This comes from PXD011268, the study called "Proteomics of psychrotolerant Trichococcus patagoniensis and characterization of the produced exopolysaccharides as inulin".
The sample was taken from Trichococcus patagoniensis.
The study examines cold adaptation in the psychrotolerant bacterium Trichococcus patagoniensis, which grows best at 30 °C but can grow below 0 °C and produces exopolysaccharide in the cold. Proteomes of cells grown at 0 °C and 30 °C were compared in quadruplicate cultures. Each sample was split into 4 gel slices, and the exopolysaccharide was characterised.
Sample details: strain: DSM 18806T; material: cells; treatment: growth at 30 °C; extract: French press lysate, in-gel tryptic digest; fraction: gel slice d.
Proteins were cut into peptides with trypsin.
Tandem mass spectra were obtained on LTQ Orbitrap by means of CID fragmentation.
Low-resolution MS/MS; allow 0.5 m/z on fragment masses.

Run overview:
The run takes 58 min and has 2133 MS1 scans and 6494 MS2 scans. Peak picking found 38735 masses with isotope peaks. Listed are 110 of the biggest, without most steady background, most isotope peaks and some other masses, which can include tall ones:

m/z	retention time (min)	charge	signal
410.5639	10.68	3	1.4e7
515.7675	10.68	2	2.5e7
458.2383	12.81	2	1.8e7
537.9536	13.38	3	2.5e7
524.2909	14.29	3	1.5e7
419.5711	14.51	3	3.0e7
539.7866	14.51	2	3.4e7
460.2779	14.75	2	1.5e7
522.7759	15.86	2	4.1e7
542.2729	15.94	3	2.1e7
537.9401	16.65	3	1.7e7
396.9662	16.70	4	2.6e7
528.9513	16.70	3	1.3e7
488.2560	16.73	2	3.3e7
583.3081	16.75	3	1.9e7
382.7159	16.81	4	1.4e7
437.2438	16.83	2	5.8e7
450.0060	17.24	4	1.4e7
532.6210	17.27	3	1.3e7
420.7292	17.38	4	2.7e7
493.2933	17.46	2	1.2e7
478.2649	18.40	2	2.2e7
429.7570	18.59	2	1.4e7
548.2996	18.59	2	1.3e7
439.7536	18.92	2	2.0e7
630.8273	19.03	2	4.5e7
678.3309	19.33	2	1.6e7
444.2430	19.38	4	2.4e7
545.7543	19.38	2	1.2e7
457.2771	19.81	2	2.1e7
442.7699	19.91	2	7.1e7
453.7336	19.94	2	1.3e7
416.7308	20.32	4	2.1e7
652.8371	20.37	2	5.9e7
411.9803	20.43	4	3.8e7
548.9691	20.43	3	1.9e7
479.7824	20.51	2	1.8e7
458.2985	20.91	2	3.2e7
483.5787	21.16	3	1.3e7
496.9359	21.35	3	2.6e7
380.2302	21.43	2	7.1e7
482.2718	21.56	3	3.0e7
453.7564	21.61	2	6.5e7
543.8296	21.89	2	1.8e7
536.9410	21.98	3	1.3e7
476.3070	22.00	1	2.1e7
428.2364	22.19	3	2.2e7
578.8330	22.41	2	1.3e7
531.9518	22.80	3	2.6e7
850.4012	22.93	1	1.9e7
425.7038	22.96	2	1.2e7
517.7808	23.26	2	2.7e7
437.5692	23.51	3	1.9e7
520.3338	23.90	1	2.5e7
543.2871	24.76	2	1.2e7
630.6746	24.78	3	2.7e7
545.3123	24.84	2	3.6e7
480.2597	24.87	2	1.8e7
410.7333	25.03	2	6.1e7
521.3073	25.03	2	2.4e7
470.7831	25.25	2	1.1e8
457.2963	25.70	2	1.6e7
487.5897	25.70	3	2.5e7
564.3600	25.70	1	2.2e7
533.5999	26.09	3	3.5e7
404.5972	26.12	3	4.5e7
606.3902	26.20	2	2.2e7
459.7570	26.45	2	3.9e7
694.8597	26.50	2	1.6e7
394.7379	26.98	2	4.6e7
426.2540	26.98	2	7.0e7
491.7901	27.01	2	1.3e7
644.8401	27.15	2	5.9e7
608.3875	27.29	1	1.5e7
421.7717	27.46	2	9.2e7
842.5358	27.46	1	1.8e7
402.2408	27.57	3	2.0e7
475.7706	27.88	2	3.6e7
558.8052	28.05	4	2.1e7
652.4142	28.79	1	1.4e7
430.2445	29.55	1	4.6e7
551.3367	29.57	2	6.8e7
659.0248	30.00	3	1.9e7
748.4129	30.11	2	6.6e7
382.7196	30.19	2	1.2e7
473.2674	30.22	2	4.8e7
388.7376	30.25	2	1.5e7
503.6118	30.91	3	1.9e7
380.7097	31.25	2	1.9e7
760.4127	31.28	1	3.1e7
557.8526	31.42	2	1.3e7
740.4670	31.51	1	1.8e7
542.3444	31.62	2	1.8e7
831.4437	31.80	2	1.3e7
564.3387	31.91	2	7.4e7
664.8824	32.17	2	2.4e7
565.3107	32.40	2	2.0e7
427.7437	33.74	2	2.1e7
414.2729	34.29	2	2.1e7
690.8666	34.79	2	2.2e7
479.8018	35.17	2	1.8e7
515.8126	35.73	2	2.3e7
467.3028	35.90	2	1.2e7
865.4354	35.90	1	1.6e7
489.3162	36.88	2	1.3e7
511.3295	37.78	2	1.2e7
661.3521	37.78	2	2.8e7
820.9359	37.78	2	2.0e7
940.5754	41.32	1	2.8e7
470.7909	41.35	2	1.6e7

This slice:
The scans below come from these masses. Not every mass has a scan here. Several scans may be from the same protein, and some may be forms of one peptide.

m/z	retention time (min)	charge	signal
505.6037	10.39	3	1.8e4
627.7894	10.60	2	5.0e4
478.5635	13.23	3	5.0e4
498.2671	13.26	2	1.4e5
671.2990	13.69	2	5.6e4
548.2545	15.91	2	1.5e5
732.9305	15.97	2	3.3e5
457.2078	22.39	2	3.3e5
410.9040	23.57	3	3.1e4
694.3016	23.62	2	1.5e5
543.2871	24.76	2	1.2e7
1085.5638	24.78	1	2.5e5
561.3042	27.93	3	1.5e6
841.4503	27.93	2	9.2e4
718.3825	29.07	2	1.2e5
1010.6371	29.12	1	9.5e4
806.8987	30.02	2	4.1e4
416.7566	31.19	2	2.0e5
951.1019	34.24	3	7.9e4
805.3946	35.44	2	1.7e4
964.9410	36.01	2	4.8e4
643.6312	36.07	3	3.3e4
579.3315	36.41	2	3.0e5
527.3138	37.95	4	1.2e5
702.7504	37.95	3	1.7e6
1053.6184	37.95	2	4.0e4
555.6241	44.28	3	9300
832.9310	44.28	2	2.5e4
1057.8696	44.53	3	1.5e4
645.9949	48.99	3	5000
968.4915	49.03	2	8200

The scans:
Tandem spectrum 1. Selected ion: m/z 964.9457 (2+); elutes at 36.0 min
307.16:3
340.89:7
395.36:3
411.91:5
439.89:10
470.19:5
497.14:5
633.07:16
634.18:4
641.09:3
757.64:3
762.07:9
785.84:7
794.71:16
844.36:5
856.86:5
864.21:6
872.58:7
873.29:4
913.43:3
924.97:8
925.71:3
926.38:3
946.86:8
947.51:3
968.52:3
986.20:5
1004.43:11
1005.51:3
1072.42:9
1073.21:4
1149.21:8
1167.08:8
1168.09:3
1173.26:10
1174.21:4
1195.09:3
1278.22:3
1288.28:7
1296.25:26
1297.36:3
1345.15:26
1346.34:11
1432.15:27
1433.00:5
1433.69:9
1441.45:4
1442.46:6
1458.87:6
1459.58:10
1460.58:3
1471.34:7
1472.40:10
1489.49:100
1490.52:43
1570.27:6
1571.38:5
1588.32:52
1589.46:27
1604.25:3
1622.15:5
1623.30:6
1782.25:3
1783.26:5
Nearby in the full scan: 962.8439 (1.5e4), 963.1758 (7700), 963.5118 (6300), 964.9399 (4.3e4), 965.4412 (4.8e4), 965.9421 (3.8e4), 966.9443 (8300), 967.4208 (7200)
Candidate: IAGVVGSGDTFYEYYC[+57.0215]K, probability 99%
Source protein: Flavodoxin (C8U37_1022, A0A2T5IQ10)
Ions assigned: {"470.19": "y3", "633.07": "y4", "762.07": "y5", "924.97": "y6", "1072.42": "y7", "1173.26": "y8", "1288.28": "y9", "1345.15": "y10", "1432.15": "y11", "1489.49": "y12", "1588.32": "y13", "794.71": "y13²⁺", "844.36": "y14²⁺", "872.58": "y15²⁺", "340.89": "b4", "439.89": "b5", "497.14": "b6", "641.09": "b8", "1004.43": "b11", "1167.08": "b12", "1296.25": "b13", "1459.58": "b14", "1471.34": "y12-H2O", "1472.40": "y12-NH3", "1570.27": "y13-H2O", "986.20": "b11-H2O", "1149.21": "b12-H2O", "1278.22": "b13-H2O", "1441.45": "b14-H2O", "411.91": "a5", "634.18": "y4 iso1", "1005.51": "b11 iso1", "1168.09": "b12 iso1", "1174.21": "y8 iso1", "1297.36": "b13 iso1", "1346.34": "y10 iso1", "1433.00": "y11 iso1", "1460.58": "b14 iso1", "1490.52": "y12 iso1", "1589.46": "y13 iso1"}

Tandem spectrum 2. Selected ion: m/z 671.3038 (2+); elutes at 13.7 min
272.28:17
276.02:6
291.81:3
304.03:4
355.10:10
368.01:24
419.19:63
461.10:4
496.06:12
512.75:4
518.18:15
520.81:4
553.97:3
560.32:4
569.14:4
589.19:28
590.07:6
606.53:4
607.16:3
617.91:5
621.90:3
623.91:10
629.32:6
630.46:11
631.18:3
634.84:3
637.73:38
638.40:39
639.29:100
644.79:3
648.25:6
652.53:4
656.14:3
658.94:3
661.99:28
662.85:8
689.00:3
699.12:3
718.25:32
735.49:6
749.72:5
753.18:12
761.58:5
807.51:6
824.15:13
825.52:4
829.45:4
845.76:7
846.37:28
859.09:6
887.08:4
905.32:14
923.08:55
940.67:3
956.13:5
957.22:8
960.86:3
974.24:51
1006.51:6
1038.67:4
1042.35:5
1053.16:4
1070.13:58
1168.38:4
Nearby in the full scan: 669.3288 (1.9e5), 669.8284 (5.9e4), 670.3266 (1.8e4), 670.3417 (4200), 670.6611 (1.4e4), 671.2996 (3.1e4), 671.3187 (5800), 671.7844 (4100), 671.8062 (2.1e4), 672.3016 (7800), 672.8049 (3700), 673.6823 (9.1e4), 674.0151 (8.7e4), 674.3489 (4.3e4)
Candidate: M[+15.9949]GYQQEAVM[+15.9949]PR, probability 99%
Source protein: RimJ/RimL family protein N-acetyltransferase (C8U37_12334, A0A2T5IBS1)
Ions assigned: {"272.28": "y2", "419.19": "y3", "518.18": "y4", "589.19": "y5", "718.25": "y6", "846.37": "y7", "974.24": "y8", "569.14": "y9²⁺", "368.01": "b3", "496.06": "b4", "623.91": "b5", "753.18": "b6", "824.15": "b7", "923.08": "b8", "1070.13": "b9", "957.22": "y8-NH3", "607.16": "b5-NH3", "905.32": "b8-H2O", "1042.35": "a9", "661.99": "prec-H2O²⁺", "590.07": "y5 iso1"}

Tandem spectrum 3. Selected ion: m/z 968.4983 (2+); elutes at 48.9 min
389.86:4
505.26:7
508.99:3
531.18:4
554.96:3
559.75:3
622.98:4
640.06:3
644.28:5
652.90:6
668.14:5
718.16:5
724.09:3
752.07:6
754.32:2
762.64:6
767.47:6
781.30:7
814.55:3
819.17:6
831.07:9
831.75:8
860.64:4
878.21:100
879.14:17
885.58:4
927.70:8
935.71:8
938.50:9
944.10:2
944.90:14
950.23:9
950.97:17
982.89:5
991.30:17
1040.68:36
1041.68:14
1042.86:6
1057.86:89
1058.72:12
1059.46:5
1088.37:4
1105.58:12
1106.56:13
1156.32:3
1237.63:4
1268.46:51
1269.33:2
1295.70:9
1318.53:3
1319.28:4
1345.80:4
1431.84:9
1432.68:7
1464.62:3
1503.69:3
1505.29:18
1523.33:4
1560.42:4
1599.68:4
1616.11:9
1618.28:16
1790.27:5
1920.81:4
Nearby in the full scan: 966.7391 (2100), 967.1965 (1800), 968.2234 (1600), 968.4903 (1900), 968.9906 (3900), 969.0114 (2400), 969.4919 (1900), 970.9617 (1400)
Candidate: DFIEYYNLPYSVIATK, probability 99%
Source protein: Probable GTP-binding protein EngB (engB, A0A2T5ILL3)
Ions assigned: {"531.18": "y5", "781.30": "y7", "878.21": "y8", "991.30": "y9", "1105.58": "y10", "1268.46": "y11", "1431.84": "y12", "505.26": "b4", "668.14": "b5", "831.07": "b6", "1318.53": "b10", "860.64": "y8-H2O", "1599.68": "b13-H2O", "879.14": "y8 iso1", "1269.33": "y11 iso1", "1432.68": "y12 iso1"}

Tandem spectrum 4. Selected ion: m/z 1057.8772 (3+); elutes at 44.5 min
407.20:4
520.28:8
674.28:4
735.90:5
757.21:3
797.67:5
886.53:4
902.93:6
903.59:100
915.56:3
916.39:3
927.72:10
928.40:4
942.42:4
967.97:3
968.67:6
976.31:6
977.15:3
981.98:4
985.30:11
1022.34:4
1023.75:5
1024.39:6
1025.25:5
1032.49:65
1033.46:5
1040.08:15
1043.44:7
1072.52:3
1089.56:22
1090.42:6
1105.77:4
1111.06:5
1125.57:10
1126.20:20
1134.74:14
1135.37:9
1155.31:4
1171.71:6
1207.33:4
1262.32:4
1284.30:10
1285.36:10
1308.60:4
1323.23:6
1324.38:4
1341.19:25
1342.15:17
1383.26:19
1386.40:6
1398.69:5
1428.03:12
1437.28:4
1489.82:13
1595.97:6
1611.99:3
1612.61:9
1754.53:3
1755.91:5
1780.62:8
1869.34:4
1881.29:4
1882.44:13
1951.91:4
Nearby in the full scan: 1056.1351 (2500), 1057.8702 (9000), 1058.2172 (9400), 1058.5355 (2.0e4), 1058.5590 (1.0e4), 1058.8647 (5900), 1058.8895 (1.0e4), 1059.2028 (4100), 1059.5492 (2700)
Candidate: NLATGSNVEVGEAVGTIAAQSIGEPGTQLTMR, probability 90%
Source protein: DNA-directed RNA polymerase subunit beta' (rpoC, A0A2T5IJC0)
Ions assigned: {"407.20": "y3", "520.28": "y4", "903.59": "y8", "1032.49": "y9", "1089.56": "y10", "1437.28": "y29²⁺", "757.21": "b8", "1171.71": "b12", "1398.69": "b15", "1612.61": "b17", "1135.37": "b24²⁺", "1383.26": "b29²⁺", "1072.52": "y10-NH3", "1755.91": "y17-H2O", "1951.91": "b21-H2O", "1126.20": "b24-H2O²⁺", "985.30": "b10 or b21²⁺", "1033.46": "y9 iso1", "1090.42": "y10 iso1"}

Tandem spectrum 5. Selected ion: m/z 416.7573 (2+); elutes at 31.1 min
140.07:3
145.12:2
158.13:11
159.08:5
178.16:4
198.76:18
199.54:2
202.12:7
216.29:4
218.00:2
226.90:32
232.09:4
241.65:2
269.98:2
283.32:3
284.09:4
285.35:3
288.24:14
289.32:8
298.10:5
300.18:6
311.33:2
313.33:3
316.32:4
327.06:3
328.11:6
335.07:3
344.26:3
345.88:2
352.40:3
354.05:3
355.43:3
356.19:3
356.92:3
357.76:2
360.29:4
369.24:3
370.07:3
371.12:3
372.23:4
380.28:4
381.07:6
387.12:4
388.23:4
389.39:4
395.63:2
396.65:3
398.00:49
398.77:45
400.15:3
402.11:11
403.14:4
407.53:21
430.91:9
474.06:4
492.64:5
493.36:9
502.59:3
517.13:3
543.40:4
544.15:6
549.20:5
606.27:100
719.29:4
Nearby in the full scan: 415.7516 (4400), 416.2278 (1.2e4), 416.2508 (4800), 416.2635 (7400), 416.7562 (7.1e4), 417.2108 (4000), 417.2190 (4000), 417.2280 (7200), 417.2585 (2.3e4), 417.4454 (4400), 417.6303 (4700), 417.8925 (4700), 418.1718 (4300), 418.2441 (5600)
Candidate: IIGFIGGR, probability 99%
Source protein: Penicillin-binding protein (C8U37_109114, A0A2T5IKJ1)
Ions assigned: {"232.09": "y2", "402.11": "y4", "549.20": "y5", "606.27": "y6", "719.29": "y7", "226.90": "b2", "284.09": "b3", "430.91": "b4", "544.15": "b5", "158.13": "y1-NH3", "407.53": "prec-H2O²⁺"}

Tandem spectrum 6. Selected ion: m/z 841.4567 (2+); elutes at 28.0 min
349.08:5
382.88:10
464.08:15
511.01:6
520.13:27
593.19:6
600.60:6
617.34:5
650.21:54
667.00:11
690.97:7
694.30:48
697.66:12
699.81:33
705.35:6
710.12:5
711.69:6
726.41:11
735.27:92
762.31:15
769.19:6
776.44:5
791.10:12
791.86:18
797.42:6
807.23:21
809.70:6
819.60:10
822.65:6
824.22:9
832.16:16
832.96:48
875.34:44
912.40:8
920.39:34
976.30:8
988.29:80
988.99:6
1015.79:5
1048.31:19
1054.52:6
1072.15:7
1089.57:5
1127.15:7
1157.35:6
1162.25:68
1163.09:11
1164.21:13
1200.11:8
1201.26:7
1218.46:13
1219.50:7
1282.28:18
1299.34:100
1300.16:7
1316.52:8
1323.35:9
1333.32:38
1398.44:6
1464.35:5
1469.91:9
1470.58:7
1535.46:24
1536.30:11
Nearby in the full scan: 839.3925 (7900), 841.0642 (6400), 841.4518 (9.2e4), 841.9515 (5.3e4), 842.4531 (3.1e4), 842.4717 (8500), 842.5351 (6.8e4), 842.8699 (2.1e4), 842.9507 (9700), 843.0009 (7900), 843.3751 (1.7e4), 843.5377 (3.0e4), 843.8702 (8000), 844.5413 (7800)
Candidate: VLAVHNQLITEDMAK, probability 99%
Source protein: DNA-directed RNA polymerase subunit beta' (rpoC, A0A2T5IJC0)
Ions assigned: {"349.08": "y3", "464.08": "y4", "593.19": "y5", "694.30": "y6", "807.23": "y7", "920.39": "y8", "1048.31": "y9", "1162.25": "y10", "1299.34": "y11", "650.21": "y11²⁺", "1398.44": "y12", "699.81": "y12²⁺", "735.27": "y13²⁺", "791.86": "y14²⁺", "382.88": "b4", "520.13": "b5", "762.31": "b7", "875.34": "b8", "988.29": "b9", "1089.57": "b10", "1218.46": "b11", "1333.32": "b12", "1535.46": "b14", "1282.28": "y11-NH3", "726.41": "y13-H2O²⁺", "617.34": "b6-NH3", "1316.52": "b12-NH3", "832.16": "prec-H2O²⁺", "1163.09": "y10 iso1", "1219.50": "b11 iso1", "1300.16": "y11 iso1", "1536.30": "b14 iso1"}

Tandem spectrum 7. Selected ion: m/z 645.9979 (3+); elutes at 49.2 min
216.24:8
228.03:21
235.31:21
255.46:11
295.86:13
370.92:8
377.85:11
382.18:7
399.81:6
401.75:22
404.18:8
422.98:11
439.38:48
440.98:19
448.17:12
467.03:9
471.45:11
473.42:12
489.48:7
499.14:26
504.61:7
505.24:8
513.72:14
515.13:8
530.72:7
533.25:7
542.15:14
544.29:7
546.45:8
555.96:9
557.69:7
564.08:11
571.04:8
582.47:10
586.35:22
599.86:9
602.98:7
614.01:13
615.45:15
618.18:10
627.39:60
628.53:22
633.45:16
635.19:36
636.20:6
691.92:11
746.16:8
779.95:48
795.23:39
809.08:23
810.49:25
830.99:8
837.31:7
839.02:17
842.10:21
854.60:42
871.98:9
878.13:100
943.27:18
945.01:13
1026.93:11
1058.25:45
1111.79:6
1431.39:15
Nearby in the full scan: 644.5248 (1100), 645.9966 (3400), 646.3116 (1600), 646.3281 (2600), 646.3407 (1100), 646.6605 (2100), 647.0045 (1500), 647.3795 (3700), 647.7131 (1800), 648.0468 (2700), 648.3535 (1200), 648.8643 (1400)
The same neutral mass as scan 3, in a different charge state and at about the same time. Recurring here: scan 3's b6, y8 and y12.
Candidate: DFIEYYNLPYSVIATK, probability 98%
Source protein: Probable GTP-binding protein EngB (engB, A0A2T5ILL3)
Ions assigned: {"216.24": "y4²⁺", "618.18": "y6", "878.13": "y8", "439.38": "y8²⁺", "635.19": "y11²⁺", "1431.39": "y12", "837.31": "y14²⁺", "830.99": "b6", "945.01": "b7", "1058.25": "b8", "809.08": "b13²⁺"}

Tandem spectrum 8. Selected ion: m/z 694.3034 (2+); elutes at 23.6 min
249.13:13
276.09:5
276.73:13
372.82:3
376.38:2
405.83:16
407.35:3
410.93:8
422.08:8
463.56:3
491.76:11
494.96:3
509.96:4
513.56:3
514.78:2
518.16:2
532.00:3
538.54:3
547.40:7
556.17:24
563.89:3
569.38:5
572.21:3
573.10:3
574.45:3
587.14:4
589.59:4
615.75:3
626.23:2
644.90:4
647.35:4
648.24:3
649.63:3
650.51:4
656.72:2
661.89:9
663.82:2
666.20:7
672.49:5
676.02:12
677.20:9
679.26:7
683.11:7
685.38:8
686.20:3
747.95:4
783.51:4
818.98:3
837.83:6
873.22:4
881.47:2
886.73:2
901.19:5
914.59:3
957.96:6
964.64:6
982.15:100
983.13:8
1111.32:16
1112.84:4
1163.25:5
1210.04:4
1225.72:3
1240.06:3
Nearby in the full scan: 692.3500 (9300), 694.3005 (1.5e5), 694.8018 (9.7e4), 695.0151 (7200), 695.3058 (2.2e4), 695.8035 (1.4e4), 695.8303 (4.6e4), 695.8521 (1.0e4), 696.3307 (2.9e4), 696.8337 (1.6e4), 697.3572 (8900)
Candidate: YLEPSDNFSC[+57.0215]R, probability 99%
Source protein: DNA polymerase III subunit alpha (C8U37_10751, A0A2T5ILI2)
Ions assigned: {"422.08": "y3", "683.11": "y5", "982.15": "y8", "491.76": "y8²⁺", "1111.32": "y9", "556.17": "y9²⁺", "276.73": "b2", "405.83": "b3", "666.20": "y5-NH3", "572.21": "b5-H2O", "249.13": "a2", "685.38": "prec-H2O²⁺", "983.13": "y8 iso1"}

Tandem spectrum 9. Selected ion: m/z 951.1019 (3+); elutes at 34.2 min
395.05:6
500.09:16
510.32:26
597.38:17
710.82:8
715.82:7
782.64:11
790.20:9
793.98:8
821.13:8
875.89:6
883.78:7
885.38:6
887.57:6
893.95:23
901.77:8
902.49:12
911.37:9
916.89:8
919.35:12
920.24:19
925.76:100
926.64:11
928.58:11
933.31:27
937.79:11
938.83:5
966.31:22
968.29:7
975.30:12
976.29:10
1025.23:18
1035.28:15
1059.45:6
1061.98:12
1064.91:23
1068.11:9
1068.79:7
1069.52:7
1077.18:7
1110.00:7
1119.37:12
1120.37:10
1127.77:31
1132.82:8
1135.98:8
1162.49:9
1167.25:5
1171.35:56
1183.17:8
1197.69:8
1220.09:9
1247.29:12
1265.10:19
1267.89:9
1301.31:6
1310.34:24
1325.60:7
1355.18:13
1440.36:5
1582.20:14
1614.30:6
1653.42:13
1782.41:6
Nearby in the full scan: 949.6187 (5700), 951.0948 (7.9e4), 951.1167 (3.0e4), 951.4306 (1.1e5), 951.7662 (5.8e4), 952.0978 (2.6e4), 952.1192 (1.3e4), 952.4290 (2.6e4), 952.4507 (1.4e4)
Candidate: AVEAESESVYSITDTAETGSNLSDYRG, probability 99%
Source protein: DNA-directed RNA polymerase subunit beta' (rpoC, A0A2T5IJC0)
Ions assigned: {"395.05": "y3", "510.32": "y4", "597.38": "y5", "911.37": "y8", "968.29": "y9", "1069.52": "y10", "793.98": "y15²⁺", "893.95": "y17²⁺", "975.30": "y18²⁺", "1025.23": "y19²⁺", "1068.79": "y20²⁺", "1132.82": "y21²⁺", "500.09": "b5", "902.49": "b9", "1127.77": "b22²⁺", "1171.35": "b23²⁺", "1059.45": "y20-H2O²⁺", "933.31": "b18-H2O²⁺", "1162.49": "b23-H2O²⁺", "1220.09": "b24-H2O²⁺"}

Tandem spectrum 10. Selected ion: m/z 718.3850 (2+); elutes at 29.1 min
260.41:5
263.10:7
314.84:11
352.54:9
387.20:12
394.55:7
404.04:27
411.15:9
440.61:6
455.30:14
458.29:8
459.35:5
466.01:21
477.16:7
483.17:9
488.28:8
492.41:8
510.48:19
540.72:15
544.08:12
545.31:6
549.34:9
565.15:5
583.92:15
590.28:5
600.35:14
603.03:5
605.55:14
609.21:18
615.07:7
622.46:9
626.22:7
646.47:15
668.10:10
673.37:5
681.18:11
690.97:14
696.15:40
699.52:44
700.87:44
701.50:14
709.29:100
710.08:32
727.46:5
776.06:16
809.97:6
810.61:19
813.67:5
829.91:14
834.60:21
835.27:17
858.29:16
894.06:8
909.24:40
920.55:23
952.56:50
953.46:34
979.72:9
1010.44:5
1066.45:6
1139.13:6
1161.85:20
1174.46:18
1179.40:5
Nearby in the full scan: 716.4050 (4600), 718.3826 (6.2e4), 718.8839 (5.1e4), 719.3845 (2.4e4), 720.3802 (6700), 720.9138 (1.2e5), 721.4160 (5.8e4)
Candidate: QQILTNEVTFSR, probability 99%
Source protein: Penicillin-binding protein (C8U37_109114, A0A2T5IKJ1)
Ions assigned: {"609.21": "y5", "477.16": "y8²⁺", "1066.45": "y9", "1179.40": "y10", "590.28": "y10²⁺", "483.17": "b4", "1174.46": "b10", "835.27": "y7-NH3", "466.01": "b4-NH3", "681.18": "b6-NH3", "1010.44": "b9-NH3", "455.30": "a4", "709.29": "prec-H2O²⁺"}

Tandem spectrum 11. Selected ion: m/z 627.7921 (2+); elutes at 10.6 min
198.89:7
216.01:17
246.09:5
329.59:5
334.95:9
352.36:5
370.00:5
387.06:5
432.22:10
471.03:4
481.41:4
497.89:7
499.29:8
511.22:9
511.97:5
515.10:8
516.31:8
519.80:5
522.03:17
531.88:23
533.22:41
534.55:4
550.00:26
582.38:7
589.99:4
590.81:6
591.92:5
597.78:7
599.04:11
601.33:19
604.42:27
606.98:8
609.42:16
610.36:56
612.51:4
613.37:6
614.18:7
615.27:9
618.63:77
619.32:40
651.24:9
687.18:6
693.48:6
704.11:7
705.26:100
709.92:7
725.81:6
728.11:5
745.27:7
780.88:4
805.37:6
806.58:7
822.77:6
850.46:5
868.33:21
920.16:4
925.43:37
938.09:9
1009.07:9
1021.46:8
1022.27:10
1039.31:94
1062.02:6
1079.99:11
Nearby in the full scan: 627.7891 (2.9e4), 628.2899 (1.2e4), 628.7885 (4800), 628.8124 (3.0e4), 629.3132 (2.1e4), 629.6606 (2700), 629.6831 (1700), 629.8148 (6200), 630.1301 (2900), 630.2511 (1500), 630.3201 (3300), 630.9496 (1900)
Candidate: SQNGYTATDAAR, probability 99%
Source protein: Zn-dependent protease (C8U37_103134, A0A2T5IPL0)
Ions assigned: {"246.09": "y2", "432.22": "y4", "533.22": "y5", "604.42": "y6", "705.26": "y7", "868.33": "y8", "925.43": "y9", "1039.31": "y10", "216.01": "b2", "387.06": "b4", "550.00": "b5", "651.24": "b6", "938.09": "b9", "515.10": "y5-H2O", "687.18": "y7-H2O", "850.46": "y8-H2O", "1021.46": "y10-H2O", "1022.27": "y10-NH3", "511.22": "y10-H2O²⁺", "198.89": "b2-NH3", "370.00": "b4-NH3", "704.11": "b7-H2O", "805.37": "b8-H2O", "920.16": "b9-H2O", "522.03": "a5", "618.63": "prec-H2O²⁺"}

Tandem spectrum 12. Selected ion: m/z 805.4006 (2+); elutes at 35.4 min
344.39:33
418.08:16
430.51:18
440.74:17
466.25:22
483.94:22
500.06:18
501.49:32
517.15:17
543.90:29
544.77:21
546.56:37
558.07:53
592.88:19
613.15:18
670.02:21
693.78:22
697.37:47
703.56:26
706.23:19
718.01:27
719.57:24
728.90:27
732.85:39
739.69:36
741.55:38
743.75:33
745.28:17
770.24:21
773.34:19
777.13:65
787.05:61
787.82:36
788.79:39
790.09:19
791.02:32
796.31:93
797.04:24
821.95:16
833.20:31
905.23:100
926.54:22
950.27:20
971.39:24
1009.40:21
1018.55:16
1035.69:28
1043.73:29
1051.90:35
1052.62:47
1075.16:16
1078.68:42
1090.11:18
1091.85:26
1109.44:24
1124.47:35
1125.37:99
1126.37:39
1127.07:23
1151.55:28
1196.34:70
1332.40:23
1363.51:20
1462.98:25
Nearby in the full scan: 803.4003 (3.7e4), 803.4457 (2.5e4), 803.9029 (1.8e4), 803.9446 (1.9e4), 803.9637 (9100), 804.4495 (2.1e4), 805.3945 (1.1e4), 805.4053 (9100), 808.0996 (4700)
Candidate: ADTNGVFQFESPGIK, probability 99%
Source protein: DNA polymerase III subunit alpha (C8U37_10751, A0A2T5ILI2)
Ions assigned: {"777.13": "y7", "905.23": "y8", "1052.62": "y9", "1151.55": "y10", "558.07": "b6", "833.20": "b8", "1109.44": "b10", "1196.34": "b11", "613.15": "y6-NH3", "1332.40": "b13-H2O", "796.31": "prec-H2O²⁺", "797.04": "prec-NH3²⁺"}

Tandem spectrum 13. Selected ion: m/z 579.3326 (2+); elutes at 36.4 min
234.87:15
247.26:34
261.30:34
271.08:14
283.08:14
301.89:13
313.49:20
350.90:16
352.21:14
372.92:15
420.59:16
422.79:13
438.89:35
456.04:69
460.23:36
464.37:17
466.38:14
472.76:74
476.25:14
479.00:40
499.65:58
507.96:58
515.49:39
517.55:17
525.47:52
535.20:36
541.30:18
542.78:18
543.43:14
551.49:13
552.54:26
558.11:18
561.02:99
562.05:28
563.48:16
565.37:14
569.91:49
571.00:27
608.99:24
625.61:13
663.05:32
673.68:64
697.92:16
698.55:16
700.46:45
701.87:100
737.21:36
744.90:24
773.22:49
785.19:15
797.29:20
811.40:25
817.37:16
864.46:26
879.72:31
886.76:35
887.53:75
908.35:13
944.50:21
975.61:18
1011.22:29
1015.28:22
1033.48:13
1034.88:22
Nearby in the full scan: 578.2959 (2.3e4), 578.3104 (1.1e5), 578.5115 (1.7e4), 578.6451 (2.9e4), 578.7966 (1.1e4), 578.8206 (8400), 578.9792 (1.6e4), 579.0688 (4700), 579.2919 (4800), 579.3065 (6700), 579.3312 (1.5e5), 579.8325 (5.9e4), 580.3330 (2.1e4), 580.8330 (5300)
Candidate: AAQNALESLIK, probability 99%
Source protein: Ribonuclease 3 (rnc, A0A2T5IAF0)
Ions assigned: {"372.92": "y3", "460.23": "y4", "773.22": "y7", "887.53": "y8", "1015.28": "y9", "271.08": "b3", "456.04": "b5", "785.19": "b8", "1011.22": "b10", "569.91": "prec-H2O²⁺"}

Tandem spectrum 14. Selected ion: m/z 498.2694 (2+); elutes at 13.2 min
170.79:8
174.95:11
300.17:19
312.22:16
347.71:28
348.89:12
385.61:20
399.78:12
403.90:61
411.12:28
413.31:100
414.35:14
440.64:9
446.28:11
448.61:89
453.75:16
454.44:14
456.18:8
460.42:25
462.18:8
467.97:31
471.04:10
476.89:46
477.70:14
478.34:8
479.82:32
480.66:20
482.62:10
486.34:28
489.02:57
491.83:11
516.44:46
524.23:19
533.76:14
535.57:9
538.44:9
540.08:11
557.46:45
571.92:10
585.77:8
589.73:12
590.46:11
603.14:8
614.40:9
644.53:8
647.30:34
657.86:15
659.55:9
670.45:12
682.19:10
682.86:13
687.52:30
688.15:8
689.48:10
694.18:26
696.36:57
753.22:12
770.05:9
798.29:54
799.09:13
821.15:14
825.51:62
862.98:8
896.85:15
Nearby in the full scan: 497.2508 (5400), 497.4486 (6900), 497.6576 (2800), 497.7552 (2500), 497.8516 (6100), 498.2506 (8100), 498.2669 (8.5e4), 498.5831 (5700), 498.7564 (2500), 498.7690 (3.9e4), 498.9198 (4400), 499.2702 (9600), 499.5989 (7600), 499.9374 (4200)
Candidate: VAEGDIVHR, probability 99%
Source protein: DNA-directed RNA polymerase subunit beta' (rpoC, A0A2T5IJC0)
Ions assigned: {"174.95": "y1", "312.22": "y2", "411.12": "y3", "524.23": "y4", "696.36": "y6", "825.51": "y7", "413.31": "y7²⁺", "448.61": "y8²⁺", "300.17": "b3", "489.02": "prec-H2O²⁺"}

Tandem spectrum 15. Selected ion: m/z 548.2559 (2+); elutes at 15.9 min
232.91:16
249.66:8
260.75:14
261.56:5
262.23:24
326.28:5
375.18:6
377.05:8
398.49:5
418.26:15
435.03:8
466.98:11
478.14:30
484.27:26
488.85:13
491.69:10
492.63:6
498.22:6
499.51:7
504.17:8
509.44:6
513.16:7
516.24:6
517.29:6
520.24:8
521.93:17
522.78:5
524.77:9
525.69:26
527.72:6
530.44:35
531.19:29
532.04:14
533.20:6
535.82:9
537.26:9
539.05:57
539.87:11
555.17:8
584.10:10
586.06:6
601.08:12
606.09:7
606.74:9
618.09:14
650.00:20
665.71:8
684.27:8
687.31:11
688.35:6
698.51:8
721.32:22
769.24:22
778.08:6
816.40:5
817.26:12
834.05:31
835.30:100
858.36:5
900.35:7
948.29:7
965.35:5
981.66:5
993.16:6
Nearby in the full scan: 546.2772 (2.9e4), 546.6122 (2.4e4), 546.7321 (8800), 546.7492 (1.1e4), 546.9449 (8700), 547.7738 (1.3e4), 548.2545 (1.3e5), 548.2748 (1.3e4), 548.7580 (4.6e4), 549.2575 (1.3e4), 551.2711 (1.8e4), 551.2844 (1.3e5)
Candidate: LFNNETDSR, probability 99%
Source protein: Acetyltransferase (C8U37_12418, A0A2T5IBB2)
Ions assigned: {"262.23": "y2", "377.05": "y3", "478.14": "y4", "721.32": "y6", "835.30": "y7", "418.26": "y7²⁺", "491.69": "y8²⁺", "375.18": "b3", "618.09": "b5", "834.05": "b7", "965.35": "y8-NH3", "601.08": "b5-NH3", "232.91": "a2", "817.26": "b7-NH3 or y7-H2O", "539.05": "prec-H2O²⁺"}

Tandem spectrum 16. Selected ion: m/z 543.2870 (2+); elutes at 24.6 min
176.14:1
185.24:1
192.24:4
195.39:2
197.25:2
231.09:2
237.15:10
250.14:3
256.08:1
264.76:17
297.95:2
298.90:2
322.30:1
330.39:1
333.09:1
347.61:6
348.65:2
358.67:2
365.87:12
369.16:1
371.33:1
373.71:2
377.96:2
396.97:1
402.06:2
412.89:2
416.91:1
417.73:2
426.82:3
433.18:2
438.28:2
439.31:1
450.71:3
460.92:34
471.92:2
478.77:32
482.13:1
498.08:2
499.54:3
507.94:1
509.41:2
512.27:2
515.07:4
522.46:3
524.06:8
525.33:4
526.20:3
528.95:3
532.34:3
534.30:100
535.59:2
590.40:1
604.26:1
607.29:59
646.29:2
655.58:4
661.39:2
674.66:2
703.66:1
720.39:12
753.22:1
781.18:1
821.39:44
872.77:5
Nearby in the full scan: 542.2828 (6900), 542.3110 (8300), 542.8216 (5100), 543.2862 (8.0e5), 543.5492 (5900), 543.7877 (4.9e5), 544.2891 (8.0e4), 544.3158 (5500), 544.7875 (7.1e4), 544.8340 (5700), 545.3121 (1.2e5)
Candidate: TYTIPYTAR, probability 98%
Source protein: DNA-directed RNA polymerase subunit beta' (rpoC, A0A2T5IJC0)
Ions assigned: {"607.29": "y5", "720.39": "y6", "821.39": "y7", "264.76": "b2", "365.87": "b3", "237.15": "a2", "534.30": "prec-H2O²⁺"}

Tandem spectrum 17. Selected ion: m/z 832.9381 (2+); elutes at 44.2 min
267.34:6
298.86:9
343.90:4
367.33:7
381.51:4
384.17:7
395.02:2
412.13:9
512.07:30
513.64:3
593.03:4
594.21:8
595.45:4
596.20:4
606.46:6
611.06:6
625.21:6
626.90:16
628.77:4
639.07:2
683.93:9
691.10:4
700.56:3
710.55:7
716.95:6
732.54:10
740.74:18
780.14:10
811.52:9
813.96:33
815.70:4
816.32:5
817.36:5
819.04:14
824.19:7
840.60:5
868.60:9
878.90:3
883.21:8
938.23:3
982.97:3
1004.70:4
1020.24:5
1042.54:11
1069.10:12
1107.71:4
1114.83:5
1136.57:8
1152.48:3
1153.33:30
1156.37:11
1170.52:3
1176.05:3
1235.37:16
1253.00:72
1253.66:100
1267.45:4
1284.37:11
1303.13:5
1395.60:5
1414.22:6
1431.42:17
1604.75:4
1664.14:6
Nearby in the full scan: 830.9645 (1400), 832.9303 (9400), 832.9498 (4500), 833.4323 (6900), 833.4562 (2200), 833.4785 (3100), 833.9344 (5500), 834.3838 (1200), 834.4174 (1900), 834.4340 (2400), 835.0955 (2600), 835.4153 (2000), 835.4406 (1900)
Candidate: ALNLPSDESLIMFSK, probability 99%
Source protein: Probable GTP-binding protein EngB (engB, A0A2T5ILL3)
Ions assigned: {"512.07": "y4", "625.21": "y5", "1069.10": "y9", "1156.37": "y10", "1253.66": "y11", "626.90": "y11²⁺", "683.93": "y12²⁺", "740.74": "y13²⁺", "298.86": "b3", "412.13": "b4", "596.20": "b6", "1153.33": "b11", "1284.37": "b12", "1431.42": "b13", "1235.37": "y11-H2O", "395.02": "b4-NH3", "1267.45": "b12-NH3", "384.17": "a4"}

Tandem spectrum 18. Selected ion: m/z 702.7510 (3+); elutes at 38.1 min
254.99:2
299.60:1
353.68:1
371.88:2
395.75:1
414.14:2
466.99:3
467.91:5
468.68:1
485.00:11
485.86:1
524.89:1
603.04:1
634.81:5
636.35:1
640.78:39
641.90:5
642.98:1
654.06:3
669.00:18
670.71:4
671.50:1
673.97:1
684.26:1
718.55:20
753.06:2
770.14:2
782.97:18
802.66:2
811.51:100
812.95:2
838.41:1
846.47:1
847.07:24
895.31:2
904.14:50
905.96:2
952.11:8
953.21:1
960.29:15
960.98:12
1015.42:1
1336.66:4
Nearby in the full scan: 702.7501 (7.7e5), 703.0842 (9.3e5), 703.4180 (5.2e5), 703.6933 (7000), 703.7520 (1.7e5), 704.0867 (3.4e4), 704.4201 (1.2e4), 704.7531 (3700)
Candidate: SVINAGEVPATARPVLLGITK, probability 90%
Source protein: DNA-directed RNA polymerase subunit beta' (rpoC, A0A2T5IJC0)
Ions assigned: {"371.88": "y7²⁺", "1336.66": "y13", "669.00": "y13²⁺", "718.55": "y14²⁺", "782.97": "y15²⁺", "811.51": "y16²⁺", "847.07": "y17²⁺", "904.14": "y18²⁺", "960.29": "y19²⁺", "640.78": "y19³⁺", "485.00": "b5", "770.14": "b8", "466.99": "b5-H2O", "467.91": "b5-NH3", "654.06": "b7-NH3", "753.06": "b8-NH3", "485.86": "b5 iso1"}

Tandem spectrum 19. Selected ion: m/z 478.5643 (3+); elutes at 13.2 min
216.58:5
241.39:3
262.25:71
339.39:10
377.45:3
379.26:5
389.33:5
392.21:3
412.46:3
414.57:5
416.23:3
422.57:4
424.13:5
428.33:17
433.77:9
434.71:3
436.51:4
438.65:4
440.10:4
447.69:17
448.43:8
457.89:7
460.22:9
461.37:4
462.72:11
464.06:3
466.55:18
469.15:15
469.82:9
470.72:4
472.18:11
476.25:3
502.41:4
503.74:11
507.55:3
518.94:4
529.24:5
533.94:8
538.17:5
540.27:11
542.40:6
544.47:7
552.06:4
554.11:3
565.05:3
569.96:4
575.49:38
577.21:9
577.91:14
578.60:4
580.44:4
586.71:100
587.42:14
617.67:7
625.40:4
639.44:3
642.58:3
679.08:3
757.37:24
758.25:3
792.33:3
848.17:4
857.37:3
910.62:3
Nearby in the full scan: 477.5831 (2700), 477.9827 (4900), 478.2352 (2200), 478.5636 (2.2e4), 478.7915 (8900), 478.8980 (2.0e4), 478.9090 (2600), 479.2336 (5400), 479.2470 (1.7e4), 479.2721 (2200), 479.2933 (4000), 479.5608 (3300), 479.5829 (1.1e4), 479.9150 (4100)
Candidate: VRGDLTDHYDSR, probability 99%
Source protein: Zn-dependent protease (C8U37_103134, A0A2T5IPL0)
Ions assigned: {"262.25": "y2", "540.27": "y4", "339.39": "y5²⁺", "792.33": "y6", "503.74": "y8²⁺", "428.33": "b4", "757.37": "b7", "379.26": "b7²⁺", "586.71": "b10²⁺", "577.91": "b10-H2O²⁺", "447.69": "b8²⁺ or y7²⁺", "758.25": "b7 iso1"}

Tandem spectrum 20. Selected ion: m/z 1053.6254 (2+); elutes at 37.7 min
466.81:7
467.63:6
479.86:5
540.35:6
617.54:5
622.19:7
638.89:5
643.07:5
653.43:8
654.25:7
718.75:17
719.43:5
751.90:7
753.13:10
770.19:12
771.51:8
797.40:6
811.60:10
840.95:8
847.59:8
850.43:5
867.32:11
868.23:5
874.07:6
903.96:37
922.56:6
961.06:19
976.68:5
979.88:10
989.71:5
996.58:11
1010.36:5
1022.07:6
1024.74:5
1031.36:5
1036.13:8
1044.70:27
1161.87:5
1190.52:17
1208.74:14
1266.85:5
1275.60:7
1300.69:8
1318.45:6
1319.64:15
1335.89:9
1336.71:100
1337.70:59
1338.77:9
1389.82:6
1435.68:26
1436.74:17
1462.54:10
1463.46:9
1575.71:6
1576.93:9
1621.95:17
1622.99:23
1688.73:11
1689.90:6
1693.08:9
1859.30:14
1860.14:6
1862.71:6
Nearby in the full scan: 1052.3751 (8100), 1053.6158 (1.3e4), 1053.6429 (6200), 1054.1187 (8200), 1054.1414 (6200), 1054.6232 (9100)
The same neutral mass as scan 18, at another charge and at about the same time. Recurring here: that scan's b8, y13, y14²⁺, y16²⁺ and y18²⁺.
Candidate: SVINAGEVPATARPVLLGITK, probability 99%
Source protein: DNA-directed RNA polymerase subunit beta' (rpoC, A0A2T5IJC0)
Ions assigned: {"996.58": "y9", "1336.71": "y13", "1435.68": "y14", "718.75": "y14²⁺", "1621.95": "y16", "811.60": "y16²⁺", "1693.08": "y17", "903.96": "y18²⁺", "961.06": "y19²⁺", "770.19": "b8", "867.32": "b9", "1462.54": "b15", "1575.71": "b16", "1688.73": "b17", "1319.64": "y13-NH3", "753.13": "b8-NH3", "850.43": "b9-NH3", "643.07": "a7", "1044.70": "prec-H2O²⁺", "868.23": "b9 iso1", "1337.70": "y13 iso1", "1436.74": "y14 iso1", "1463.46": "b15 iso1", "1689.90": "b17 iso1"}

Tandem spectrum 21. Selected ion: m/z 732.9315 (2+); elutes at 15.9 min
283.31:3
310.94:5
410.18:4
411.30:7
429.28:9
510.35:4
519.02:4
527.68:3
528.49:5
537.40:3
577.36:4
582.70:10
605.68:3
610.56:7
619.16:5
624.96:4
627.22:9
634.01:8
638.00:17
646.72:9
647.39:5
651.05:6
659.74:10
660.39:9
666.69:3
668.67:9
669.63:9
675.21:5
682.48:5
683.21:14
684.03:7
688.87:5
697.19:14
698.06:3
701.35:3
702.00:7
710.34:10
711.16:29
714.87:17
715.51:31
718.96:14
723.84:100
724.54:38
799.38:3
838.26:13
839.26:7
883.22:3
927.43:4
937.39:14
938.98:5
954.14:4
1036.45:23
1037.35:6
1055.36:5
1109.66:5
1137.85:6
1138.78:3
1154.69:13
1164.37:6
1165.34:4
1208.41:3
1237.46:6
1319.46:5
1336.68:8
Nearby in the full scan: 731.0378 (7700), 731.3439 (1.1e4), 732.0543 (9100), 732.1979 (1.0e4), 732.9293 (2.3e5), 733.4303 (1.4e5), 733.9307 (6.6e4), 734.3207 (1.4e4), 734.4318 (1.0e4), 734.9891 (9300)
Candidate: KDGKSFSTALLLGK, probability 70%; none of these, probability 30%
Source protein: DNA topoisomerase (C8U37_1215, A0A2T5ICN8), if the peptide is right
Ions assigned: {"715.51": "y7", "1036.45": "y10", "582.70": "y11²⁺", "1336.68": "y13", "668.67": "y13²⁺", "429.28": "b4", "283.31": "b3-H2O", "411.30": "b4-H2O", "723.84": "prec-H2O²⁺", "1037.35": "y10 iso1"}

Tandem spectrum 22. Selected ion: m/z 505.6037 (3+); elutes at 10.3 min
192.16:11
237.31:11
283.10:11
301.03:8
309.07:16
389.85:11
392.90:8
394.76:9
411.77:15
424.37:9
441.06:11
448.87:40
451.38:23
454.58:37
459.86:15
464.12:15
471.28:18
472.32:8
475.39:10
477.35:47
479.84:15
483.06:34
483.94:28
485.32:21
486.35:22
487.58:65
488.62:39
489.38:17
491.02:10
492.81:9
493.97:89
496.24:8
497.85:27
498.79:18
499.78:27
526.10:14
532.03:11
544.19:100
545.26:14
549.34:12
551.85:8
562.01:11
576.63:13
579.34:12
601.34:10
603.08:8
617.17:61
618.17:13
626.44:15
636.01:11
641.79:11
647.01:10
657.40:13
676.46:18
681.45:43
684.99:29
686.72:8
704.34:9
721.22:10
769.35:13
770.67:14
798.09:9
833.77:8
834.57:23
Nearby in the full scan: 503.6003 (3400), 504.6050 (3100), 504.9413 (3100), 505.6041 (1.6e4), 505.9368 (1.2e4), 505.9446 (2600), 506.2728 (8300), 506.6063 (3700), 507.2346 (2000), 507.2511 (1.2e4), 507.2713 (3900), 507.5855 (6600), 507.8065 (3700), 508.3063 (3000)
Candidate: YTQKTVIHPENGK, probability 99%
Source protein: DNA-directed RNA polymerase subunit beta' (rpoC, A0A2T5IJC0)
Ions assigned: {"544.19": "y5", "681.45": "y6", "497.85": "y9²⁺", "562.01": "y10²⁺", "834.57": "b7", "486.35": "b8²⁺", "684.99": "b12²⁺", "477.35": "b8-H2O²⁺", "499.78": "prec-H2O³⁺", "545.26": "y5 iso1"}

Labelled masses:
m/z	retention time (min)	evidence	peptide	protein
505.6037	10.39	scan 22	YTQKTVIHPENGK	rpoC
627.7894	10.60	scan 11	SQNGYTATDAAR	Zn-dependent protease (A0A2T5IPL0)
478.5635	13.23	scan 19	VRGDLTDHYDSR	Zn-dependent protease (A0A2T5IPL0)
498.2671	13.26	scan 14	VAEGDIVHR	rpoC
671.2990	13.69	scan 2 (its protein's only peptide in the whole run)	M[+15.9949]GYQQEAVM[+15.9949]PR	RimJ/RimL family protein N-acetyltransferase (A0A2T5IBS1) (rests on one peptide)
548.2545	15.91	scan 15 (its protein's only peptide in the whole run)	LFNNETDSR	Acetyltransferase (A0A2T5IBB2) (rests on one peptide)
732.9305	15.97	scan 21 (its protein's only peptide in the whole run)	KDGKSFSTALLLGK (uncertain)	DNA topoisomerase (A0A2T5ICN8), if the peptide is right (rests on one peptide)
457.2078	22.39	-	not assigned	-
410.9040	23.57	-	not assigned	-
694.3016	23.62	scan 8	YLEPSDNFSC[+57.0215]R	DNA polymerase III subunit alpha (A0A2T5ILI2)
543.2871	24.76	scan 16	TYTIPYTAR	rpoC
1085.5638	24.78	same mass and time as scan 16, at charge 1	TYTIPYTAR	rpoC
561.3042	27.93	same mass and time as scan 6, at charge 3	VLAVHNQLITEDMAK	rpoC
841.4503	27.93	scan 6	VLAVHNQLITEDMAK	rpoC
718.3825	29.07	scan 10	QQILTNEVTFSR	Penicillin-binding protein (A0A2T5IKJ1)
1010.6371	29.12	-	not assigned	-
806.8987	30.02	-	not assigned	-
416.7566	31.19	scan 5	IIGFIGGR	Penicillin-binding protein (A0A2T5IKJ1)
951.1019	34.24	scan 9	AVEAESESVYSITDTAETGSNLSDYRG	rpoC
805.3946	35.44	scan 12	ADTNGVFQFESPGIK	DNA polymerase III subunit alpha (A0A2T5ILI2)
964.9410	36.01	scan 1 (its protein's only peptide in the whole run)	IAGVVGSGDTFYEYYC[+57.0215]K	Flavodoxin (A0A2T5IQ10) (rests on one peptide)
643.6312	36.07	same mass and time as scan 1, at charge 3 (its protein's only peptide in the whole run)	IAGVVGSGDTFYEYYC[+57.0215]K	Flavodoxin (A0A2T5IQ10) (rests on one peptide)
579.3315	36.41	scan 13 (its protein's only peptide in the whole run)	AAQNALESLIK	rnc (rests on one peptide)
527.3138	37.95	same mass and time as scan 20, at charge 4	SVINAGEVPATARPVLLGITK	rpoC
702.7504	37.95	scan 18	SVINAGEVPATARPVLLGITK	rpoC
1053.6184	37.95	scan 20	SVINAGEVPATARPVLLGITK	rpoC
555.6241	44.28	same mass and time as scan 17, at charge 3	ALNLPSDESLIMFSK	engB
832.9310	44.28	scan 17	ALNLPSDESLIMFSK	engB
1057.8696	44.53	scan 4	NLATGSNVEVGEAVGTIAAQSIGEPGTQLTMR	rpoC
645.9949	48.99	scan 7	DFIEYYNLPYSVIATK	engB
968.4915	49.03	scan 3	DFIEYYNLPYSVIATK	engB

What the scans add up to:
- Scans 3, 7 and 17: 2 peptides of Probable GTP-binding protein EngB (engB, A0A2T5ILL3). These scans cover residues 128-143 and 162-176 of its 202 residues.
- Scans 4, 6, 9, 14, 16, 18, 20 and 22: 7 peptides of DNA-directed RNA polymerase subunit beta' (rpoC, A0A2T5IJC0). These scans cover residues 847-874, 906-937, 1002-1010, 1013-1021, 1106-1126 and 1188-1214 of its 1214 residues.
- Scans 5 and 10: 2 peptides of Penicillin-binding protein (C8U37_109114, A0A2T5IKJ1). These scans cover residues 229-240 and 490-497 of its 913 residues.
- Scans 8 and 12: 2 peptides of DNA polymerase III subunit alpha (C8U37_10751, A0A2T5ILI2). These scans cover residues 196-206 and 581-595 of its 1112 residues.
- Scans 11 and 19: 2 peptides of Zn-dependent protease (C8U37_103134, A0A2T5IPL0). These scans cover residues 39-50 and 66-77 of its 232 residues.